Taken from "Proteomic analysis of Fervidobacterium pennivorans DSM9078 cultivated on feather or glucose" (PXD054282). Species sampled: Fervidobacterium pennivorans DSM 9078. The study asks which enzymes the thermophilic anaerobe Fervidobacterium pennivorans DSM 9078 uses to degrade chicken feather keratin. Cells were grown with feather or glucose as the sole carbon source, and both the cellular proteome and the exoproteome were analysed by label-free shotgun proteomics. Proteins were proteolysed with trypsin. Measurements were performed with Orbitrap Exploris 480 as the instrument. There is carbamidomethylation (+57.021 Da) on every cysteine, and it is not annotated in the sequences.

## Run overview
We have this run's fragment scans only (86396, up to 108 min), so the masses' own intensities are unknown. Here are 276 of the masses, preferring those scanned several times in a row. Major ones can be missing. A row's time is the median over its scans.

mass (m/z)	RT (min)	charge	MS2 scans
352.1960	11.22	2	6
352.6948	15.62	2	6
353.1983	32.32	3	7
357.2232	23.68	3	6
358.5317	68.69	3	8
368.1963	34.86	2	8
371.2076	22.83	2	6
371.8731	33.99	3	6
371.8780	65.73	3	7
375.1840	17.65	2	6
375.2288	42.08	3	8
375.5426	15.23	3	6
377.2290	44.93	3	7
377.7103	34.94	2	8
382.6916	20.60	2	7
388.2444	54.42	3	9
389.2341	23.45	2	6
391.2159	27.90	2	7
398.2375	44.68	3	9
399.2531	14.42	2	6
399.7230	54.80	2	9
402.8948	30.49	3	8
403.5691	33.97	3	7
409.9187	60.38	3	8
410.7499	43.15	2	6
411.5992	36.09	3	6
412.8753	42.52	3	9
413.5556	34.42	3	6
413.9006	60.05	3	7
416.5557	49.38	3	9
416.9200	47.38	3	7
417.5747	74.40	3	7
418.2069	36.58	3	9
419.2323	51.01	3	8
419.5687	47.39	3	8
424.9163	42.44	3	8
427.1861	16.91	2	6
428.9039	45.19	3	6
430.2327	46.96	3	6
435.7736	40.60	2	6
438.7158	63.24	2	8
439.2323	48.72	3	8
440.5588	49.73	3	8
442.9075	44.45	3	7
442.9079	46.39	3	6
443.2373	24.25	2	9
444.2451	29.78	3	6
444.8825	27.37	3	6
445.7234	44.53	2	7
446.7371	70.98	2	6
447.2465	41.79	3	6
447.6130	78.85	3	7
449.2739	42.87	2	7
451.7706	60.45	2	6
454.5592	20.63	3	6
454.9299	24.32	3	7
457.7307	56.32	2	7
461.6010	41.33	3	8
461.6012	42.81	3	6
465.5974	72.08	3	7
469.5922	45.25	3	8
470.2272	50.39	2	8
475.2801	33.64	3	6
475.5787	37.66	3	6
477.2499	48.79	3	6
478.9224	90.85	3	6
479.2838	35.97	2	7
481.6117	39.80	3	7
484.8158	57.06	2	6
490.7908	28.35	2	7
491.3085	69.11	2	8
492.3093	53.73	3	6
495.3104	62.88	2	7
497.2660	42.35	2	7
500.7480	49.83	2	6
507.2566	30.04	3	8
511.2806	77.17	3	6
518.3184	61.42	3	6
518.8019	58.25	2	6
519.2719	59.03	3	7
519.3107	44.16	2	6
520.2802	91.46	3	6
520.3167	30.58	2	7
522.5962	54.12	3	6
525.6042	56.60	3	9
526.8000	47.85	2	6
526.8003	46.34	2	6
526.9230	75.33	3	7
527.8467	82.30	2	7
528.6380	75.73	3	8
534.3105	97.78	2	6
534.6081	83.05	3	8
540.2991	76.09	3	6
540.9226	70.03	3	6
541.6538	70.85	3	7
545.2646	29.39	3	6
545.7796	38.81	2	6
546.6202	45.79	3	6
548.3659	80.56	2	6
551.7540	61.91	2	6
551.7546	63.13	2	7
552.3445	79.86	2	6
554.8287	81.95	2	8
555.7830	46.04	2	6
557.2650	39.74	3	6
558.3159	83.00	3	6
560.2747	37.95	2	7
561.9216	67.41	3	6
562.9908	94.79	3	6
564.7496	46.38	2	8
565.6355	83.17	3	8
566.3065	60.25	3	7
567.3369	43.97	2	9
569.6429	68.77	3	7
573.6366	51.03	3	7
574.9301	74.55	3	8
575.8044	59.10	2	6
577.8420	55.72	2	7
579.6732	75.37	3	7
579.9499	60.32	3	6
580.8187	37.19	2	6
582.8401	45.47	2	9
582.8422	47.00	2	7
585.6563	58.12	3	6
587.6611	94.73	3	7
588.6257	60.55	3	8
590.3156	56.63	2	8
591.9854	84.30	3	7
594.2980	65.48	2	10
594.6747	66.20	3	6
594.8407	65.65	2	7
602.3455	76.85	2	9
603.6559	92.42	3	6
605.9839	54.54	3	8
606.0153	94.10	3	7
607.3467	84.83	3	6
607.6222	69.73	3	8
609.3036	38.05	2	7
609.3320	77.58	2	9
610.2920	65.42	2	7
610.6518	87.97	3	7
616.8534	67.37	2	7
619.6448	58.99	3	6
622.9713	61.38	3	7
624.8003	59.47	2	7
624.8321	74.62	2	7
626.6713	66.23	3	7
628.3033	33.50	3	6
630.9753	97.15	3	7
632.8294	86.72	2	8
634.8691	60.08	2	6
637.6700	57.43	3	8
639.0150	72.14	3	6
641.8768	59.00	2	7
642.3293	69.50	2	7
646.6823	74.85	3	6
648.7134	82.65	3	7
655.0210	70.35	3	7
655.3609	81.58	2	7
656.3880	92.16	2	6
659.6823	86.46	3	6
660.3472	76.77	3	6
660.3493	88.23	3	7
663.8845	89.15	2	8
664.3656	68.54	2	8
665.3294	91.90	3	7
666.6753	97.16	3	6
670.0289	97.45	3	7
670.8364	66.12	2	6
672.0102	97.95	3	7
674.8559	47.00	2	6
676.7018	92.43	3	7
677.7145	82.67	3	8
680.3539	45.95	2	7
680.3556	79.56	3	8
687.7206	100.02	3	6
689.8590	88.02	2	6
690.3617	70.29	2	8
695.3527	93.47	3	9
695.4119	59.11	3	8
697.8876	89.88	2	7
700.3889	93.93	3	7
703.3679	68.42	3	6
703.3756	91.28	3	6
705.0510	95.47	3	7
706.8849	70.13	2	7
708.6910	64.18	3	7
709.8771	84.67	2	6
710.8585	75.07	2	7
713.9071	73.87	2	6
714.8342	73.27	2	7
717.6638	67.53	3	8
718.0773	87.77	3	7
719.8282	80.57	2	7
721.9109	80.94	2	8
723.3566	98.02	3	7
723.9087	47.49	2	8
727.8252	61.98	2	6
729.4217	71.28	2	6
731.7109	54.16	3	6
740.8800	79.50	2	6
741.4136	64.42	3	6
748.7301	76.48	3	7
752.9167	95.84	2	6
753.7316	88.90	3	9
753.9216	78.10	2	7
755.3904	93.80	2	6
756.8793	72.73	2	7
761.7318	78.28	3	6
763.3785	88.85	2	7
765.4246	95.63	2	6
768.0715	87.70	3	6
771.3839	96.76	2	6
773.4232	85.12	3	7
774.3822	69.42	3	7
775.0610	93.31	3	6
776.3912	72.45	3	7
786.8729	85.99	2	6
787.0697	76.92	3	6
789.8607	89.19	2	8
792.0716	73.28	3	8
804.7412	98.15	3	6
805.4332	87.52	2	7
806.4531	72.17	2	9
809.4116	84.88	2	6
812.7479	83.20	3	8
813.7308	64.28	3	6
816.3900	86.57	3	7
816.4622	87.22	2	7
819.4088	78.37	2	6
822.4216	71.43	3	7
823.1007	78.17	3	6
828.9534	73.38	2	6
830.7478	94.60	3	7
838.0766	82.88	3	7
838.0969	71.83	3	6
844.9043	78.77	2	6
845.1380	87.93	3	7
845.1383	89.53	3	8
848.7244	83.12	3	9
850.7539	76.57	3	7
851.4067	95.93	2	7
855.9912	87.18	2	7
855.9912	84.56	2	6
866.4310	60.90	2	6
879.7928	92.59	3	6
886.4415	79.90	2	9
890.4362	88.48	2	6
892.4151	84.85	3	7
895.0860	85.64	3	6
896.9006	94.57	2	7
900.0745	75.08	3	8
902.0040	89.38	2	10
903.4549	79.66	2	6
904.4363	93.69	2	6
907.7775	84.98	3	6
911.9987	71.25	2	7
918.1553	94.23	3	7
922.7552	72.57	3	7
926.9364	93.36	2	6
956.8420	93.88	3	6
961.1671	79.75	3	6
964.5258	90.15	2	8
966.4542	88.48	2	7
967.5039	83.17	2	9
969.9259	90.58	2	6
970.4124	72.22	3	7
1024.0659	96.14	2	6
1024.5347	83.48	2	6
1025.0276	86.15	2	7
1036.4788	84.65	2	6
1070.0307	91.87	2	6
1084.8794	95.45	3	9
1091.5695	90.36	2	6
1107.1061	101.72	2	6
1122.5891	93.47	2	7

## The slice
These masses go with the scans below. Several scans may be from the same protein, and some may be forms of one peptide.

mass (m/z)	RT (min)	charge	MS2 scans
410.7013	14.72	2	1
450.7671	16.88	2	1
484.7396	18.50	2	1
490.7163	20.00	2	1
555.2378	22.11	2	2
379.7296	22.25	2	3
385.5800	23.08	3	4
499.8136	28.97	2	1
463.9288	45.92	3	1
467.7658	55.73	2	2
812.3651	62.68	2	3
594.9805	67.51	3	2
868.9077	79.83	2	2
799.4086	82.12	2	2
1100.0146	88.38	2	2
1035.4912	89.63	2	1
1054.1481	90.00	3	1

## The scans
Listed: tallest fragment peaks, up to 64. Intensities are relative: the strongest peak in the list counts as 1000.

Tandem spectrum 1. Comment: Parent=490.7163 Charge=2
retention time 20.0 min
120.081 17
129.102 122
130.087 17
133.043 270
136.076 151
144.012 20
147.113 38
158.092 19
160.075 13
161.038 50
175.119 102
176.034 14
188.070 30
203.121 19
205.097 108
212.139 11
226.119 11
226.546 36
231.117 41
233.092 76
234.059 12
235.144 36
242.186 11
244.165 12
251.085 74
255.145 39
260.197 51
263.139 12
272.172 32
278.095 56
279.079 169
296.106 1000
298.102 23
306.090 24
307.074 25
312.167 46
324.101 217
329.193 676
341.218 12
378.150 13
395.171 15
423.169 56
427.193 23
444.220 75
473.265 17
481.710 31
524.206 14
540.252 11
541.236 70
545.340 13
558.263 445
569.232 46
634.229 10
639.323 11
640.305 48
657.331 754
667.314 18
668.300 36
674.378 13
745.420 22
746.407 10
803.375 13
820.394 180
Shortlist:
1) CYVNDGPR | firm
Annotation: [(133.04, "a1"), (136.08, "imm Y"), (158.09, "y1-NH3"), (175.12, "y1"), (235.14, "internal YV-CO"), (255.15, "y2-NH3"), (263.14, "internal YV"), (272.17, "y2"), (296.11, "a2"), (306.09, "b2-H2O"), (312.17, "y3-NH3"), (324.10, "b2"), (329.19, "y3"), (395.17, "a3"), (423.17, "b3"), (427.19, "y4-NH3"), (444.22, "y4"), (481.71, "p-H2O++"), (540.25, "y5-H2O"), (541.24, "y5-NH3"), (558.26, "y5"), (634.23, "b5-H2O"), (639.32, "y6-H2O"), (640.31, "y6-NH3"), (657.33, "y6"), (803.38, "y7-NH3"), (820.39, "y7")]

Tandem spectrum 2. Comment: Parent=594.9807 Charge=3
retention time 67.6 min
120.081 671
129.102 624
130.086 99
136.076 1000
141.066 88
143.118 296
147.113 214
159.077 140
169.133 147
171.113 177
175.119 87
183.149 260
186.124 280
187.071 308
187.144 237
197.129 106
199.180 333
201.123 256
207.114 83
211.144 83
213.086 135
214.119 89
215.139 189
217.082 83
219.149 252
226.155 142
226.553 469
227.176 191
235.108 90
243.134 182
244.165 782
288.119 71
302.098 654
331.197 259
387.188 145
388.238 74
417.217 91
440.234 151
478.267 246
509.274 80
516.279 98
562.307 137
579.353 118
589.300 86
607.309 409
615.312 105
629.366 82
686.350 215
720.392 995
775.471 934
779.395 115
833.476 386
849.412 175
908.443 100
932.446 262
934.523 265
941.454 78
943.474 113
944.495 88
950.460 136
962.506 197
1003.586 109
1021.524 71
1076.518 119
Shortlist:
1) GKNVSEAYTILEFSPK | firm
Annotation: [(120.08, "imm F"), (129.10, "y1-H2O"), (130.09, "y1-NH3"), (136.08, "imm Y"), (147.11, "y1"), (186.12, "b2"), (187.14, "internal TI-CO"), (197.13, "internal TI-H2O"), (199.18, "internal IL-CO"), (207.11, "internal AY-CO"), (214.12, "internal NV"), (215.14, "internal TI"), (217.08, "internal SE"), (226.16, "y2-H2O"), (227.18, "internal IL"), (235.11, "internal AY"), (243.13, "internal LE"), (244.17, "y2"), (288.12, "internal SEA"), (331.20, "y3"), (387.19, "internal VSEA"), (478.27, "y4"), (589.30, "p-NH3+++"), (607.31, "y5"), (615.31, "b6"), (686.35, "b7"), (720.39, "y6"), (833.48, "y7"), (849.41, "b8"), (932.45, "b9-H2O"), (934.52, "y8"), (950.46, "b9")]

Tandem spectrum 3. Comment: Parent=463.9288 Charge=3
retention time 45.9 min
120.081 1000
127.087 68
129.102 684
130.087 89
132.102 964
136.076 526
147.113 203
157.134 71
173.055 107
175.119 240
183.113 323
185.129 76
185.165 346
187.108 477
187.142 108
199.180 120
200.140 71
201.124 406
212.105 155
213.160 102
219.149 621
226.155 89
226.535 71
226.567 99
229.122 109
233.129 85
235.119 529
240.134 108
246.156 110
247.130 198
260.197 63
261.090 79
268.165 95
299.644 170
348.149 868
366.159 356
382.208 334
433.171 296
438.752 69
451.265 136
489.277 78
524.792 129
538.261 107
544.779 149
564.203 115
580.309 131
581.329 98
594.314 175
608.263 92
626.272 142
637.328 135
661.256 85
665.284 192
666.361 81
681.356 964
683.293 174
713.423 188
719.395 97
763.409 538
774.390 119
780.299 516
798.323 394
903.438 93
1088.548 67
Shortlist:
1) EVLATLPKYEAR | firm
Annotation: [(136.08, "imm Y"), (175.12, "y1"), (201.12, "a2"), (246.16, "y2"), (382.21, "y6++"), (438.75, "y7++"), (489.28, "y8++"), (524.79, "y9++"), (538.26, "y4"), (581.33, "y10++"), (666.36, "y5"), (763.41, "y6")]

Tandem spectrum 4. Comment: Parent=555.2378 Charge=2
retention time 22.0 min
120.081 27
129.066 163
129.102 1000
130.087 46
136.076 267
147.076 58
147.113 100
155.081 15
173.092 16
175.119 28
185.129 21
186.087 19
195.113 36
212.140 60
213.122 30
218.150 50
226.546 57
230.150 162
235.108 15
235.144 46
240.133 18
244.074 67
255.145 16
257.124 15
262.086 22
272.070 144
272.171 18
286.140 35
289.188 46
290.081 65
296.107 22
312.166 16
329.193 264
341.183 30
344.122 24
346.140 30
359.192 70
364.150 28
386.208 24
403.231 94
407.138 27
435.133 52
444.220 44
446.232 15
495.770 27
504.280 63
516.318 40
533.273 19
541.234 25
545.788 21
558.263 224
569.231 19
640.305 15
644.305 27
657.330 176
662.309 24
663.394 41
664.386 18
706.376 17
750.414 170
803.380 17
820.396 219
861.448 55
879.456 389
Against scan 1, the neutral mass is about 129.04 Da heavier. Shared peaks include that scan's y1, y2, y3, y4, y5, y6 and y7.
Shortlist:
1) ECYVNDGPR | firm
Annotation: [(136.08, "imm Y"), (175.12, "y1"), (255.15, "y2-NH3"), (262.09, "a2"), (272.07, "b2-H2O"), (272.17, "y2"), (290.08, "b2"), (312.17, "y3-NH3"), (329.19, "y3"), (435.13, "b3-H2O"), (444.22, "y4"), (541.23, "y5-NH3"), (558.26, "y5"), (640.31, "y6-NH3"), (657.33, "y6"), (820.40, "y7")]

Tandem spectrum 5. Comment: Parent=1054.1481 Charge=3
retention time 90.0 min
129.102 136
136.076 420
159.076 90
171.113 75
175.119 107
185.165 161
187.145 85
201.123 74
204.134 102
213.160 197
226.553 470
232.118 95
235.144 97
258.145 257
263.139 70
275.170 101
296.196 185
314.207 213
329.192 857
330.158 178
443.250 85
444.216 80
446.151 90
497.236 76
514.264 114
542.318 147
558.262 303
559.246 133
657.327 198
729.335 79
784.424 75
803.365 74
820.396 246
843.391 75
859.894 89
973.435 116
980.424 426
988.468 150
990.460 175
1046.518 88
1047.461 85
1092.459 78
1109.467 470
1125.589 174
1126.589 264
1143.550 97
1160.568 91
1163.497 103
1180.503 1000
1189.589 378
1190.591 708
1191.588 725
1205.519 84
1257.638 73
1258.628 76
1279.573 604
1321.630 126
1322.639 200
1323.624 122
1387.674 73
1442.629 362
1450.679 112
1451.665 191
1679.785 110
Against scan 4, this peptide measures about 2050.96 Da heavier. The peaks in common include scan 4's y1, y3, y4, y5, y6 and y7.
Shortlist:
1) SAVANATNNFGLSEDNLYVAECYVNDGPR | firm
Annotation: [(136.08, "imm Y"), (159.08, "b2"), (171.11, "internal AV"), (175.12, "y1"), (201.12, "internal LS"), (235.14, "internal YV-CO"), (258.15, "b3"), (263.14, "internal YV"), (329.19, "y3"), (444.22, "y4"), (446.15, "internal SEDN"), (497.24, "b6-NH3"), (514.26, "b6"), (558.26, "y5"), (657.33, "y6"), (803.37, "y7-NH3"), (820.40, "y7"), (843.39, "b9"), (973.44, "b10-NH3"), (980.42, "y8"), (990.46, "b10"), (1109.47, "y9"), (1143.55, "b12-NH3"), (1160.57, "b12"), (1180.50, "y10"), (1279.57, "y11"), (1442.63, "y12")]

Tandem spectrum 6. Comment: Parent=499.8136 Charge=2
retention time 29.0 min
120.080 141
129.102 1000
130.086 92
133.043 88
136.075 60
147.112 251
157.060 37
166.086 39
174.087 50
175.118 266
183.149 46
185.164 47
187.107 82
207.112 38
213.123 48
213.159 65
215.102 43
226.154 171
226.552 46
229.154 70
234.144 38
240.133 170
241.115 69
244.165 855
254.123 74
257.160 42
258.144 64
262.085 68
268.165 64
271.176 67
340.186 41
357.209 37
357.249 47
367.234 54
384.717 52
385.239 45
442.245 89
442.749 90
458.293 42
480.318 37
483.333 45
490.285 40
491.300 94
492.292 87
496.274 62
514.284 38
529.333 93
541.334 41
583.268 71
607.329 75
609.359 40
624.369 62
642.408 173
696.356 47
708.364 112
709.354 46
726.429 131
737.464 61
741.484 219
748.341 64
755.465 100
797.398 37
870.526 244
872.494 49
Shortlist:
1) KEVLATLPK | firm
Annotation: [(129.10, "y1-H2O"), (130.09, "y1-NH3"), (147.11, "y1"), (185.16, "internal VL-CO"), (213.16, "internal VL"), (226.15, "y2-H2O"), (240.13, "b2-H2O"), (241.12, "b2-NH3"), (244.17, "y2"), (258.14, "b2"), (340.19, "b3-NH3"), (357.21, "b3"), (357.25, "y3"), (458.29, "y4"), (491.30, "p-NH3++"), (529.33, "y5"), (541.33, "b5"), (624.37, "b6-H2O"), (642.41, "y6"), (741.48, "y7"), (755.47, "b7"), (870.53, "y8")]

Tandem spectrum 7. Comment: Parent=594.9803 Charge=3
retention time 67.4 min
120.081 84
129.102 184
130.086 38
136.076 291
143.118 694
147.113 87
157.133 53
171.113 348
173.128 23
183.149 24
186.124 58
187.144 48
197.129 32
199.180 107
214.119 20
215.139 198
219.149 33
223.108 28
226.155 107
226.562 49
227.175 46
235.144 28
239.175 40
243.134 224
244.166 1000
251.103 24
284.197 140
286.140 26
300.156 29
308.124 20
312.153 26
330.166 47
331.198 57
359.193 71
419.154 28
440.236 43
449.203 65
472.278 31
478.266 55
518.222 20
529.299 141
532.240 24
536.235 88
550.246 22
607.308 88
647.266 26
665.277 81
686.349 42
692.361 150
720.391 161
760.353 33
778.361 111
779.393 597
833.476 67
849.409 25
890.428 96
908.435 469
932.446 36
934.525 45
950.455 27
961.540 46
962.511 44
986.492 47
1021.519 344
Same precursor as scan 2 and at about the same time. The peaks in common include that scan's y1, y2, y3, y4, y5, y6, y7 and y8.
Shortlist:
1) GKNVSEAYTILEFSPK | firm
Annotation: [(120.08, "imm F"), (129.10, "y1-H2O"), (130.09, "y1-NH3"), (136.08, "imm Y"), (147.11, "y1"), (186.12, "b2"), (226.16, "y2-H2O"), (244.17, "y2"), (331.20, "y3"), (478.27, "y4"), (607.31, "y5"), (686.35, "b7"), (720.39, "y6"), (833.48, "y7"), (849.41, "b8"), (932.45, "b9-H2O"), (934.53, "y8"), (950.46, "b9")]

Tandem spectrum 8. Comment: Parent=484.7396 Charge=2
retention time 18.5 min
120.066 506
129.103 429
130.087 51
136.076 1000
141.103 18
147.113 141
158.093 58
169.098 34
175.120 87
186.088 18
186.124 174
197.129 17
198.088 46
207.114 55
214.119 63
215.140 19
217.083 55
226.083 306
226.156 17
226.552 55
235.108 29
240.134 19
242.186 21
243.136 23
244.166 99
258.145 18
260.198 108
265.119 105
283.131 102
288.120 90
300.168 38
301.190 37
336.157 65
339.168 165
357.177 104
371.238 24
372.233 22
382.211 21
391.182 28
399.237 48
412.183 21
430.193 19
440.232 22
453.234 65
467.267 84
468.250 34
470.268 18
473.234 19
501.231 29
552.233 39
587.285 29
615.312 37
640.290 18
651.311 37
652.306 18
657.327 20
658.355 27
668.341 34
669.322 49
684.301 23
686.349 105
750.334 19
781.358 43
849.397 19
Compared with scan 7, the neutral mass is about 814.45 Da lighter. The peaks in common include scan 7's b2 and b7. Moved by the same mass: scan 7's y8 to 120.07 (y1 here).
Shortlist:
1) GKNVSEAYT | firm
Annotation: [(120.07, "y1"), (136.08, "imm Y"), (169.10, "b2-NH3"), (186.12, "b2"), (207.11, "internal AY-CO"), (214.12, "internal NV"), (217.08, "internal SE"), (235.11, "internal AY"), (265.12, "y2-H2O"), (283.13, "y2"), (288.12, "internal SEA"), (300.17, "b3"), (336.16, "y3-H2O"), (382.21, "b4-NH3"), (399.24, "b4"), (430.19, "internal NVSE"), (552.23, "y5-H2O"), (615.31, "b6"), (658.36, "a7"), (668.34, "b7-H2O"), (686.35, "b7")]

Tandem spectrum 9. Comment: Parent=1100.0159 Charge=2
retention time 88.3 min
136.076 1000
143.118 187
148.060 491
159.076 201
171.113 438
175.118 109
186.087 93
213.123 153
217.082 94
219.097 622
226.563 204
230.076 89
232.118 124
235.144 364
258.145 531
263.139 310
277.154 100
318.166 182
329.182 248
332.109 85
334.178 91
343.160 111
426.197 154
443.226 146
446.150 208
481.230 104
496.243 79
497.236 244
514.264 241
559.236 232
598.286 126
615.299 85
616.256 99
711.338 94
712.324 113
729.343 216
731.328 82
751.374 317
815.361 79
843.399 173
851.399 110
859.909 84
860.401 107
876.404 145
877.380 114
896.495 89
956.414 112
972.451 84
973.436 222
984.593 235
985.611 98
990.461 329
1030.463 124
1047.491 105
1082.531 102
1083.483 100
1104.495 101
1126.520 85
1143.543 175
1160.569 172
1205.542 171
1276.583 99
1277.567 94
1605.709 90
Relative to scan 5, this peptide measures about 961.41 Da lighter. The peaks in common include that scan's b2, b3, b6, b9, b10 and b12. Moved by the same mass: scan 5's y9 to 148.06 (y1 here), y10 to 219.10 (y2 here), y11 to 318.17 (y3 here), y12 to 481.23 (y4 here).
Shortlist:
1) SAVANATNNFGLSEDNLYVAE | firm
Annotation: [(136.08, "imm Y"), (143.12, "internal AV-CO"), (148.06, "y1"), (159.08, "b2"), (171.11, "internal AV"), (186.09, "internal AN"), (217.08, "internal SE"), (219.10, "y2"), (230.08, "internal DN"), (235.14, "internal YV-CO"), (258.15, "b3"), (263.14, "internal YV"), (277.15, "internal LY"), (318.17, "y3"), (329.18, "b4"), (332.11, "internal SED"), (334.18, "internal YVA"), (343.16, "internal DNL"), (426.20, "b5-NH3"), (443.23, "b5"), (446.15, "internal SEDN"), (481.23, "y4"), (497.24, "b6-NH3"), (514.26, "b6"), (598.29, "b7-NH3"), (711.34, "b8-H2O"), (712.32, "b8-NH3"), (729.34, "b8"), (843.40, "b9"), (972.45, "b10-H2O"), (973.44, "b10-NH3"), (990.46, "b10"), (1030.46, "b11-NH3"), (1047.49, "b11"), (1143.54, "b12-NH3"), (1160.57, "b12"), (1605.71, "b16")]

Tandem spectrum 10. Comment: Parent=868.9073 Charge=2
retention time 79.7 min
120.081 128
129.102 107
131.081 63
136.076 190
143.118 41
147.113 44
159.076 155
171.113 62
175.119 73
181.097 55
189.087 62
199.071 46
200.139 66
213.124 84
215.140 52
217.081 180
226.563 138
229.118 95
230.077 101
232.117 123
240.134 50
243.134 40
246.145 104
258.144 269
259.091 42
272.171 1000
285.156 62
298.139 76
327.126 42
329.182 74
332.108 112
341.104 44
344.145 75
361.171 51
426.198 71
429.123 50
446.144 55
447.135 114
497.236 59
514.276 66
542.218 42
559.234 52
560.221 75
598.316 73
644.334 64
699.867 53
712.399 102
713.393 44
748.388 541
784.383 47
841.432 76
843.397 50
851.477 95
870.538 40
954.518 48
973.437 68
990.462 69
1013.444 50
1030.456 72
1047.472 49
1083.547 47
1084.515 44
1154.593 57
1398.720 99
Relative to scan 9, the neutral mass is about 462.22 Da lighter. Recurring here: scan 9's b2, b3, b4, b9 and b10.
Shortlist:
1) SAVANATNNFGLSEDNL | firm
Annotation: [(120.08, "imm F"), (131.08, "a2"), (159.08, "b2"), (229.12, "y2-NH3"), (240.13, "b3-H2O"), (246.15, "y2"), (258.14, "b3"), (285.16, "internal VAN"), (329.18, "b4"), (332.11, "internal SED"), (344.15, "y3-NH3"), (361.17, "y3"), (426.20, "b5-NH3"), (497.24, "b6-NH3"), (559.23, "y5-H2O"), (560.22, "y5-NH3"), (843.40, "b9"), (973.44, "b10-NH3"), (990.46, "b10"), (1030.46, "b11-NH3")]

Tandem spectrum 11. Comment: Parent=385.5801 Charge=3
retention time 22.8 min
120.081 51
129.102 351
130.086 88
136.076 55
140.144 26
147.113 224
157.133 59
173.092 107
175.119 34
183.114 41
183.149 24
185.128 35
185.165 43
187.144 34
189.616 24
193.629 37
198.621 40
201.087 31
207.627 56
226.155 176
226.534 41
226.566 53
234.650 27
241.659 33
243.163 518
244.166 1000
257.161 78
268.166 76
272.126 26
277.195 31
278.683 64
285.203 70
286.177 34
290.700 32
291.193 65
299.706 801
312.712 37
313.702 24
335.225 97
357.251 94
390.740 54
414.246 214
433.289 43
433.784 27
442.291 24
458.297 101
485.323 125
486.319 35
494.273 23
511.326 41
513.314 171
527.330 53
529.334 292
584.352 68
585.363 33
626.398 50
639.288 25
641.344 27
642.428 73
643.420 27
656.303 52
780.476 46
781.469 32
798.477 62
Relative to scan 6, this peptide measures about 156.11 Da heavier. The peaks in common include scan 6's y1, y2, y3, y4 and y5. Shifted by that mass: that scan's b2 to 414.25 (b3 here), b3 to 513.31 (b4 here).
Shortlist:
1) RKEVLATLPK | firm
Annotation: [(129.10, "y1-H2O"), (130.09, "y1-NH3"), (147.11, "y1"), (157.13, "internal LA-CO"), (173.09, "internal AT"), (185.13, "internal LA"), (198.62, "b3-H2O++"), (207.63, "b3++"), (226.16, "y2-H2O"), (244.17, "y2"), (257.16, "b4++"), (268.17, "internal LAT-H2O"), (285.20, "b2"), (286.18, "internal LAT"), (313.70, "b5++"), (357.25, "y3"), (390.74, "b7-H2O++"), (414.25, "b3"), (458.30, "y4"), (485.32, "a4"), (511.33, "y5-H2O"), (513.31, "b4"), (529.33, "y5"), (626.40, "b5"), (780.48, "b7-H2O"), (798.48, "b7")]

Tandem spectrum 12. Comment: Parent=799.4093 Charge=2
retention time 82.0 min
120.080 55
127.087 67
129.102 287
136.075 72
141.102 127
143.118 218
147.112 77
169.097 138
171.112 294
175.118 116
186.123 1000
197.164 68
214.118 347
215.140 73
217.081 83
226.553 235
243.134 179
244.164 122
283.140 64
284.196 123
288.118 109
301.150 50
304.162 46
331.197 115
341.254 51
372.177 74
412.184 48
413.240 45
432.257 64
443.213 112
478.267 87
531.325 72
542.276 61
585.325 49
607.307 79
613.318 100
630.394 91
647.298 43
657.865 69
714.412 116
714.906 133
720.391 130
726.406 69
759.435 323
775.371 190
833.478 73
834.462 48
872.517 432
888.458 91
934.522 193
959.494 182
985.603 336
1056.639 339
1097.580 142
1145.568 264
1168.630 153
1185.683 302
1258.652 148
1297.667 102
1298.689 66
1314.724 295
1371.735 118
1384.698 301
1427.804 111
Relative to scan 7, this peptide measures about 185.12 Da lighter. Recurring here: scan 7's y1, y2, y3, y4, y5, y6, y7 and y8.
Shortlist:
1) NVSEAYTILEFSPK | firm
Annotation: [(120.08, "imm F"), (129.10, "y1-H2O"), (136.08, "imm Y"), (147.11, "y1"), (186.12, "a2"), (214.12, "b2"), (244.16, "y2"), (283.14, "b3-H2O"), (288.12, "internal SEA"), (301.15, "b3"), (331.20, "y3"), (412.18, "b4-H2O"), (478.27, "y4"), (607.31, "y5"), (720.39, "y6"), (833.48, "y7"), (934.52, "y8"), (1097.58, "y9"), (1168.63, "y10"), (1297.67, "y11"), (1384.70, "y12")]

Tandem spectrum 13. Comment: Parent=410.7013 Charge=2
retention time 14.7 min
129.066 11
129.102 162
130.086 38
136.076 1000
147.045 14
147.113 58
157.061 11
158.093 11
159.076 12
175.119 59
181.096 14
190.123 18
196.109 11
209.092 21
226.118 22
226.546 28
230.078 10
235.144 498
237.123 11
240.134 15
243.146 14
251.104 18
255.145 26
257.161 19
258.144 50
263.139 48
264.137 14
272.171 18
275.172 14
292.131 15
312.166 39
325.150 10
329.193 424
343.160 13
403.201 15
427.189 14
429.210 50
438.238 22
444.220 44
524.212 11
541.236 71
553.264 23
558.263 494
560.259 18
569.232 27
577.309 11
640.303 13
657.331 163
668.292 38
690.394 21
Compared with scan 1, the neutral mass is about 160.03 Da lighter. The peaks in common include scan 1's y1, y2, y3, y4, y5 and y6. Moved by the same mass: scan 1's b3 to 263.14 (b2 here).
Shortlist:
1) YVNDGPR | firm
Annotation: [(136.08, "imm Y"), (158.09, "y1-NH3"), (175.12, "y1"), (230.08, "internal ND"), (235.14, "a2"), (255.15, "y2-NH3"), (263.14, "b2"), (272.17, "y2"), (312.17, "y3-NH3"), (329.19, "y3"), (427.19, "y4-NH3"), (444.22, "y4"), (541.24, "y5-NH3"), (558.26, "y5"), (640.30, "y6-NH3"), (657.33, "y6")]

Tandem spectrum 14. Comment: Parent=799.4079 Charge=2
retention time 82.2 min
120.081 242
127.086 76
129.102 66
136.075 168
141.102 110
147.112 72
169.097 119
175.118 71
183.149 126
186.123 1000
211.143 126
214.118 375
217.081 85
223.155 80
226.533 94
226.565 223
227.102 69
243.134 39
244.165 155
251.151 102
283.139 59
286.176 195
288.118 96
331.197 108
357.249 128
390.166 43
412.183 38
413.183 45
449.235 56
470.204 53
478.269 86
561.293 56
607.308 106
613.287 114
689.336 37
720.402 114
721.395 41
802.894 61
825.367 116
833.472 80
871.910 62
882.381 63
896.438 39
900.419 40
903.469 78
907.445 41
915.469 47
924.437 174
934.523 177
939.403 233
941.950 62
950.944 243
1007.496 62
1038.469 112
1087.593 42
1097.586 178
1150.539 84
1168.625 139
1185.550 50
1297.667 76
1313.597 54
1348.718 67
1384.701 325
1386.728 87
Same precursor as scan 12 and at about the same time. Shared peaks include scan 12's y4, y5, y7, y8, y9, y10, y11 and y12.
Shortlist:
1) NVSEAYTILEFSPK | firm
Annotation: [(120.08, "imm F"), (129.10, "y1-H2O"), (136.08, "imm Y"), (147.11, "y1"), (186.12, "a2"), (214.12, "b2"), (217.08, "internal SE"), (243.13, "internal LE"), (244.17, "y2"), (283.14, "b3-H2O"), (288.12, "internal SEA"), (331.20, "y3"), (412.18, "b4-H2O"), (478.27, "y4"), (607.31, "y5"), (833.47, "y7"), (934.52, "y8"), (1097.59, "y9"), (1168.63, "y10"), (1297.67, "y11"), (1384.70, "y12")]

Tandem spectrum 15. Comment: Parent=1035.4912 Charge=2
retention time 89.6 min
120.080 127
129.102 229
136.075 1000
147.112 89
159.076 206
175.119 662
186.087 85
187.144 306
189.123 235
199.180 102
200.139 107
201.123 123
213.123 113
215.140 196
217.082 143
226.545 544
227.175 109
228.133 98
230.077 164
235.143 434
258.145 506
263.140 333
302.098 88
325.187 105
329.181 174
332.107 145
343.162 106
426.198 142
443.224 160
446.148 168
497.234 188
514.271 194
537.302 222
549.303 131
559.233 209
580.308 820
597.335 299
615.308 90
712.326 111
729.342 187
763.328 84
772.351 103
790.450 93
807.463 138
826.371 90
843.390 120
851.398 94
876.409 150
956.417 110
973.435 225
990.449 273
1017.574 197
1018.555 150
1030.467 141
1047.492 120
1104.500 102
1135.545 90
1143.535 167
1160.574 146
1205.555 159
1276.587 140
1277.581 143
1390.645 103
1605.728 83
Relative to scan 9, this peptide measures about 129.05 Da lighter. The peaks in common include scan 9's b5, b6, b8, b9, b10, b11, b12 and b16. Shifted by that mass: scan 9's y3 to 189.12 (y2 here).
Shortlist:
1) SAVANATNNFGLSEDNLYVA | firm
Annotation: [(120.08, "imm F"), (136.08, "imm Y"), (159.08, "b2"), (189.12, "y2"), (258.15, "b3"), (329.18, "b4"), (332.11, "internal SED"), (343.16, "internal DNL"), (426.20, "b5-NH3"), (443.22, "b5"), (446.15, "internal SEDN"), (497.23, "b6-NH3"), (514.27, "b6"), (615.31, "b7"), (712.33, "b8-NH3"), (729.34, "b8"), (826.37, "b9-NH3"), (843.39, "b9"), (973.44, "b10-NH3"), (990.45, "b10"), (1030.47, "b11-NH3"), (1047.49, "b11"), (1143.54, "b12-NH3"), (1160.57, "b12"), (1605.73, "b16")]

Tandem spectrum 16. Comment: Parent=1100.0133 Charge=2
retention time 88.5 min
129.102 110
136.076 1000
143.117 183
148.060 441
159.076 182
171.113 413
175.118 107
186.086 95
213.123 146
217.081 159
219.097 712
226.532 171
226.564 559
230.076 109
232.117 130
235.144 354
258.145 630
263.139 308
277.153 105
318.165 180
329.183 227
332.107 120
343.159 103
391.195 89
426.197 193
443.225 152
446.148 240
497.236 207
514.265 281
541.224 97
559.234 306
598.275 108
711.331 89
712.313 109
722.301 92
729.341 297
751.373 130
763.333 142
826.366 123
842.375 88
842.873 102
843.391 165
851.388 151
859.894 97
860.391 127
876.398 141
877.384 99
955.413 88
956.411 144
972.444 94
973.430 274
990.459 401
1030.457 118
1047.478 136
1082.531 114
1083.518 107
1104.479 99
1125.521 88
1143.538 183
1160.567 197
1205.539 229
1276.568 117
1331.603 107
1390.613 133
Same precursor as scan 9 and at about the same time. The peaks in common include scan 9's b6, b9, b10, b11, b12, y1, y2 and y3.
Shortlist:
1) SAVANATNNFGLSEDNLYVAE | firm
Annotation: [(136.08, "imm Y"), (143.12, "internal AV-CO"), (148.06, "y1"), (159.08, "b2"), (171.11, "internal AV"), (186.09, "internal AN"), (217.08, "internal SE"), (219.10, "y2"), (230.08, "internal DN"), (235.14, "internal YV-CO"), (258.15, "b3"), (263.14, "internal YV"), (277.15, "internal LY"), (318.17, "y3"), (329.18, "b4"), (332.11, "internal SED"), (343.16, "internal DNL"), (391.20, "internal NLY"), (426.20, "b5-NH3"), (443.23, "b5"), (446.15, "internal SEDN"), (497.24, "b6-NH3"), (514.27, "b6"), (826.37, "b9-NH3"), (843.39, "b9"), (972.44, "b10-H2O"), (973.43, "b10-NH3"), (990.46, "b10"), (1030.46, "b11-NH3"), (1047.48, "b11"), (1143.54, "b12-NH3"), (1160.57, "b12")]

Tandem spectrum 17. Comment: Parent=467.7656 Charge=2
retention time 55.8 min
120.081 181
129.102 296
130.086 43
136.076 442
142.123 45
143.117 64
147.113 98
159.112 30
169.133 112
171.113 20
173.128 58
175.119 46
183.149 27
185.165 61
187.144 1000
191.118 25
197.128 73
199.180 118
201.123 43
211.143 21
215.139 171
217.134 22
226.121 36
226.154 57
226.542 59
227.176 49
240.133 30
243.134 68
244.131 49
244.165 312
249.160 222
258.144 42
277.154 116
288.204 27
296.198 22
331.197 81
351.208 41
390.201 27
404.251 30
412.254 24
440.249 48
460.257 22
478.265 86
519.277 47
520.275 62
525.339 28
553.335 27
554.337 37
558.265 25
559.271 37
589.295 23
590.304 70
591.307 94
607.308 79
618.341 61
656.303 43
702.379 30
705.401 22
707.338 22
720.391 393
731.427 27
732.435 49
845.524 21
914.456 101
Relative to scan 14, the neutral mass is about 663.28 Da lighter. Recurring here: that scan's y1, y2, y3, y4 and y5.
Shortlist:
1) TILEFSPK | firm
Annotation: [(120.08, "imm F"), (129.10, "y1-H2O"), (130.09, "y1-NH3"), (147.11, "y1"), (187.14, "a2"), (197.13, "b2-H2O"), (199.18, "internal IL-CO"), (215.14, "b2"), (226.15, "y2-H2O"), (227.18, "internal IL"), (243.13, "internal LE"), (244.17, "y2"), (331.20, "y3"), (390.20, "internal LEF"), (460.26, "y4-H2O"), (478.27, "y4"), (589.30, "y5-H2O"), (607.31, "y5"), (702.38, "y6-H2O"), (720.39, "y6")]

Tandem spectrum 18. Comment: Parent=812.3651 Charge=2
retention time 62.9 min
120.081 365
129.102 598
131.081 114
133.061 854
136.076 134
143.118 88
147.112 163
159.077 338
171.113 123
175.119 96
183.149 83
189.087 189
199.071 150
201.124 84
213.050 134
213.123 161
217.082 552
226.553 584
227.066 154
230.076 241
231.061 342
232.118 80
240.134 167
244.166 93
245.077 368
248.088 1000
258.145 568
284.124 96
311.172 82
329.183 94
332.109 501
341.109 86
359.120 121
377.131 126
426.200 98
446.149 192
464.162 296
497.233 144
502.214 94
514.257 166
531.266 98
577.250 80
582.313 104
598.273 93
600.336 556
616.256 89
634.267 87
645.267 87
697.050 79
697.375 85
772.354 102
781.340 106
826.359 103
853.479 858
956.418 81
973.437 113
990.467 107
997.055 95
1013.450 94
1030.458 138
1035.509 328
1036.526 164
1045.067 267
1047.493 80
Compared with scan 10, the neutral mass is about 113.08 Da lighter. Shared peaks include that scan's b2, b3, b4 and b10. Shifted by that mass: that scan's y2 to 133.06 (y1 here), y3 to 248.09 (y2 here).
Shortlist:
1) SAVANATNNFGLSEDN | firm
Annotation: [(120.08, "imm F"), (131.08, "a2"), (133.06, "y1"), (143.12, "internal AV-CO"), (159.08, "b2"), (171.11, "internal AV"), (189.09, "internal SE-CO"), (199.07, "internal SE-H2O"), (201.12, "internal LS"), (217.08, "internal SE"), (227.07, "internal ED-H2O"), (230.08, "y2-H2O"), (231.06, "y2-NH3"), (240.13, "b3-H2O"), (245.08, "internal ED"), (248.09, "y2"), (258.15, "b3"), (311.17, "b4-H2O"), (329.18, "b4"), (332.11, "internal SED"), (359.12, "y3-H2O"), (377.13, "y3"), (426.20, "b5-NH3"), (446.15, "y4-H2O"), (464.16, "y4"), (497.23, "b6-NH3"), (514.26, "b6"), (577.25, "y5"), (616.26, "y6-H2O"), (634.27, "y6"), (781.34, "y7"), (826.36, "b9-NH3"), (973.44, "b10-NH3"), (990.47, "b10"), (1030.46, "b11-NH3"), (1047.49, "b11")]

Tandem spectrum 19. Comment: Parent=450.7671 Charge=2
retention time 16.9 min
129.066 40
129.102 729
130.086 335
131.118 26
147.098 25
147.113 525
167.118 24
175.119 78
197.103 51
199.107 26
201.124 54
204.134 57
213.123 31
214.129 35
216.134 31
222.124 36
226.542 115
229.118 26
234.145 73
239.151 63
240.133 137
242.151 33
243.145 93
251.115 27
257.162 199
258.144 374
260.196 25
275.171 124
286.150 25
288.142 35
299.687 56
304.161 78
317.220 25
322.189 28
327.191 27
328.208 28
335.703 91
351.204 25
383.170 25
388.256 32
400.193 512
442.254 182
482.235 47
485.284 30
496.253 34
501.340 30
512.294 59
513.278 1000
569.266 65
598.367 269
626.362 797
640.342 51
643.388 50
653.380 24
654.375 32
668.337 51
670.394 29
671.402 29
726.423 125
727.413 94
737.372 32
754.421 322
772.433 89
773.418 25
Shortlist:
1) GRADIIQK | firm
Annotation: [(129.10, "y1-H2O"), (130.09, "y1-NH3"), (147.11, "y1"), (197.10, "b2-NH3"), (201.12, "internal DI-CO"), (214.13, "b2"), (229.12, "internal DI"), (242.15, "internal IQ"), (257.16, "y2-H2O"), (258.14, "y2-NH3"), (275.17, "y2"), (383.17, "b4-NH3"), (388.26, "y3"), (400.19, "b4"), (442.25, "p-NH3++"), (485.28, "a5"), (496.25, "b5-NH3"), (501.34, "y4"), (513.28, "b5"), (598.37, "a6"), (626.36, "b6"), (726.42, "a7"), (754.42, "b7")]

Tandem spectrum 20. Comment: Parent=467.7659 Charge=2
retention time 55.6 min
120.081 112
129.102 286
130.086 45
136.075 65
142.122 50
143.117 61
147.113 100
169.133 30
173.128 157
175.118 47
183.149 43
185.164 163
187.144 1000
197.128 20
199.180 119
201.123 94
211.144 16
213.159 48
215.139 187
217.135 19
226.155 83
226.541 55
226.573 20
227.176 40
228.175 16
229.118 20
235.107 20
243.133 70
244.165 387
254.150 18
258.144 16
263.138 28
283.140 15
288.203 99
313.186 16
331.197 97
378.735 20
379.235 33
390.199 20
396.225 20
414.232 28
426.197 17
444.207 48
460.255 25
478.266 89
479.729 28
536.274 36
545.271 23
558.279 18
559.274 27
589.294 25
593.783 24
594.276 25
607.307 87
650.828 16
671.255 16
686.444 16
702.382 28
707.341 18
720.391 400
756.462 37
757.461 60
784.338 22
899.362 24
The same precursor as scan 17 and at about the same time. The peaks in common include that scan's b2, y1, y2, y3, y4, y5 and y6.
Shortlist:
1) TILEFSPK | firm
Annotation: [(120.08, "imm F"), (129.10, "y1-H2O"), (130.09, "y1-NH3"), (147.11, "y1"), (187.14, "a2"), (197.13, "b2-H2O"), (199.18, "internal IL-CO"), (215.14, "b2"), (226.16, "y2-H2O"), (227.18, "internal IL"), (235.11, "internal FS"), (243.13, "internal LE"), (244.17, "y2"), (313.19, "y3-H2O"), (331.20, "y3"), (390.20, "internal LEF"), (460.26, "y4-H2O"), (478.27, "y4"), (589.29, "y5-H2O"), (607.31, "y5"), (702.38, "y6-H2O"), (720.39, "y6")]

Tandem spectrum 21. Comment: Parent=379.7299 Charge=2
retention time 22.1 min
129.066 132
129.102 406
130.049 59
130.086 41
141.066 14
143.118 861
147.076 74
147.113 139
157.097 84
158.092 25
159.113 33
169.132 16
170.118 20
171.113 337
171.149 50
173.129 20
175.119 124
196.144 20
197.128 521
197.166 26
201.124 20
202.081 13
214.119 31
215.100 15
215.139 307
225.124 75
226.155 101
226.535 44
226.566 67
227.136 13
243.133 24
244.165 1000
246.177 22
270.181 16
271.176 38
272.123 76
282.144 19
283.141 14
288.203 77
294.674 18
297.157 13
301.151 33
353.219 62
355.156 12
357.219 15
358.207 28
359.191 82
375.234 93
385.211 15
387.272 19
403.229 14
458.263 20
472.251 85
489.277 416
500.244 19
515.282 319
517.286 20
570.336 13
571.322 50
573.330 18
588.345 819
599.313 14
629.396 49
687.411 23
Shortlist:
1) AVVNSIR | firm
Annotation: [(143.12, "a2"), (158.09, "y1-NH3"), (171.11, "b2"), (173.13, "internal SI-CO"), (175.12, "y1"), (201.12, "internal SI"), (202.08, "internal NS"), (214.12, "internal VN"), (270.18, "b3"), (271.18, "y2-NH3"), (283.14, "internal VNS-H2O"), (288.20, "y2"), (294.67, "y5++"), (301.15, "internal VNS"), (358.21, "y3-NH3"), (375.23, "y3"), (472.25, "y4-NH3"), (489.28, "y4"), (570.34, "y5-H2O"), (571.32, "y5-NH3"), (588.35, "y5"), (687.41, "y6")]

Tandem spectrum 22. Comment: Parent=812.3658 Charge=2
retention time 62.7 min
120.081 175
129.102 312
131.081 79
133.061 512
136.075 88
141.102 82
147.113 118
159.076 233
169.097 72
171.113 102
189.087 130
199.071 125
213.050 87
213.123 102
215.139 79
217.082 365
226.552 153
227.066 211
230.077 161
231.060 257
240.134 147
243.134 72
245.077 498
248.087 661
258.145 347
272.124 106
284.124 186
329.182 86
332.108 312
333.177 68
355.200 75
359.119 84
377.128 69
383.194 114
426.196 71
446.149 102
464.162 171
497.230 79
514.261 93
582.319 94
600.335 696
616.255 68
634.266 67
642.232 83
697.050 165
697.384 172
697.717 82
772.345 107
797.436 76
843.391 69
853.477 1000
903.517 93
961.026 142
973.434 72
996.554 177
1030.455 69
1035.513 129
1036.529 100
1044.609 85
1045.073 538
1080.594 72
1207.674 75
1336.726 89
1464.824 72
The same precursor as scan 18 and at about the same time. Shared peaks include scan 18's b3, b4, b6, y1, y2, y3, y4 and y6.
Shortlist:
1) SAVANATNNFGLSEDN | firm
Annotation: [(120.08, "imm F"), (131.08, "a2"), (133.06, "y1"), (159.08, "b2"), (230.08, "y2-H2O"), (231.06, "y2-NH3"), (240.13, "b3-H2O"), (248.09, "y2"), (258.15, "b3"), (329.18, "b4"), (332.11, "internal SED"), (359.12, "y3-H2O"), (377.13, "y3"), (426.20, "b5-NH3"), (446.15, "y4-H2O"), (464.16, "y4"), (497.23, "b6-NH3"), (514.26, "b6"), (616.26, "y6-H2O"), (634.27, "y6"), (843.39, "b9"), (973.43, "b10-NH3"), (1030.46, "b11-NH3")]

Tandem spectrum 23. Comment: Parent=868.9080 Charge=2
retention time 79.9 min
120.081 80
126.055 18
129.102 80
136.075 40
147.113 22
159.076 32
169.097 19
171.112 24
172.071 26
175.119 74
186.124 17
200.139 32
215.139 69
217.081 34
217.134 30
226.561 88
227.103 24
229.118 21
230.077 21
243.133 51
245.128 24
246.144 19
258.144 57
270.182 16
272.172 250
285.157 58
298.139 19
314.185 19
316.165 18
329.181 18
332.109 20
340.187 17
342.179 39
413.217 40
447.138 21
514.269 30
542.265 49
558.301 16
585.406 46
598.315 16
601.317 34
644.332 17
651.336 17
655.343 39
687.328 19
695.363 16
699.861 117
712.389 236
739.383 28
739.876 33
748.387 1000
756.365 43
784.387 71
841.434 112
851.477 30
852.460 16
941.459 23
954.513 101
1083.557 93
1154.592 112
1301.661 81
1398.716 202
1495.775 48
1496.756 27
Same precursor as scan 10 and at about the same time. Shared peaks include that scan's b2, b3, b4 and y2.
Shortlist:
1) SAVANATNNFGLSEDNL | fair
Annotation: [(120.08, "imm F"), (159.08, "b2"), (229.12, "y2-NH3"), (246.14, "y2"), (258.14, "b3"), (329.18, "b4")]

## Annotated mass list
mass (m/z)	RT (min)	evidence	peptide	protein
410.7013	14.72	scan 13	YVNDGPR	rplV
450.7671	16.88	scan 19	GRADIIQK	rplV
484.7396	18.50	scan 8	GKNVSEAYT	rplV
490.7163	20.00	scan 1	CYVNDGPR	rplV
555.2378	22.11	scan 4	ECYVNDGPR	rplV
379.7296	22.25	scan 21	AVVNSIR	rplV
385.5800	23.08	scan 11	RKEVLATLPK	rplV
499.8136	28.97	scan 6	KEVLATLPK	rplV
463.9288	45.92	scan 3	EVLATLPKYEAR	rplV
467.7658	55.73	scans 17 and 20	TILEFSPK	rplV
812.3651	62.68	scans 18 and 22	SAVANATNNFGLSEDN	rplV
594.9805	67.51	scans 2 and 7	GKNVSEAYTILEFSPK	rplV
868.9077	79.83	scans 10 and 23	SAVANATNNFGLSEDNL	rplV
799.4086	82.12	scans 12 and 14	NVSEAYTILEFSPK	rplV
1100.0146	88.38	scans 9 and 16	SAVANATNNFGLSEDNLYVAE	rplV
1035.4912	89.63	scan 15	SAVANATNNFGLSEDNLYVA	rplV
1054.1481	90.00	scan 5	SAVANATNNFGLSEDNLYVAECYVNDGPR	rplV

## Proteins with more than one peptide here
- Scans 1, 2, 3, 4, 5, 6, 7, 8, 9, 10, 11, 12, 13, 14, 15, 16, 17, 18, 19, 20, 21 and 22: 17 peptides of Large ribosomal subunit protein uL22 (rplV, H9UD92). These scans cover residues 19-32, 47-69, 81-109 and 119-126 of its 149 residues. Scan 23 may belong here too.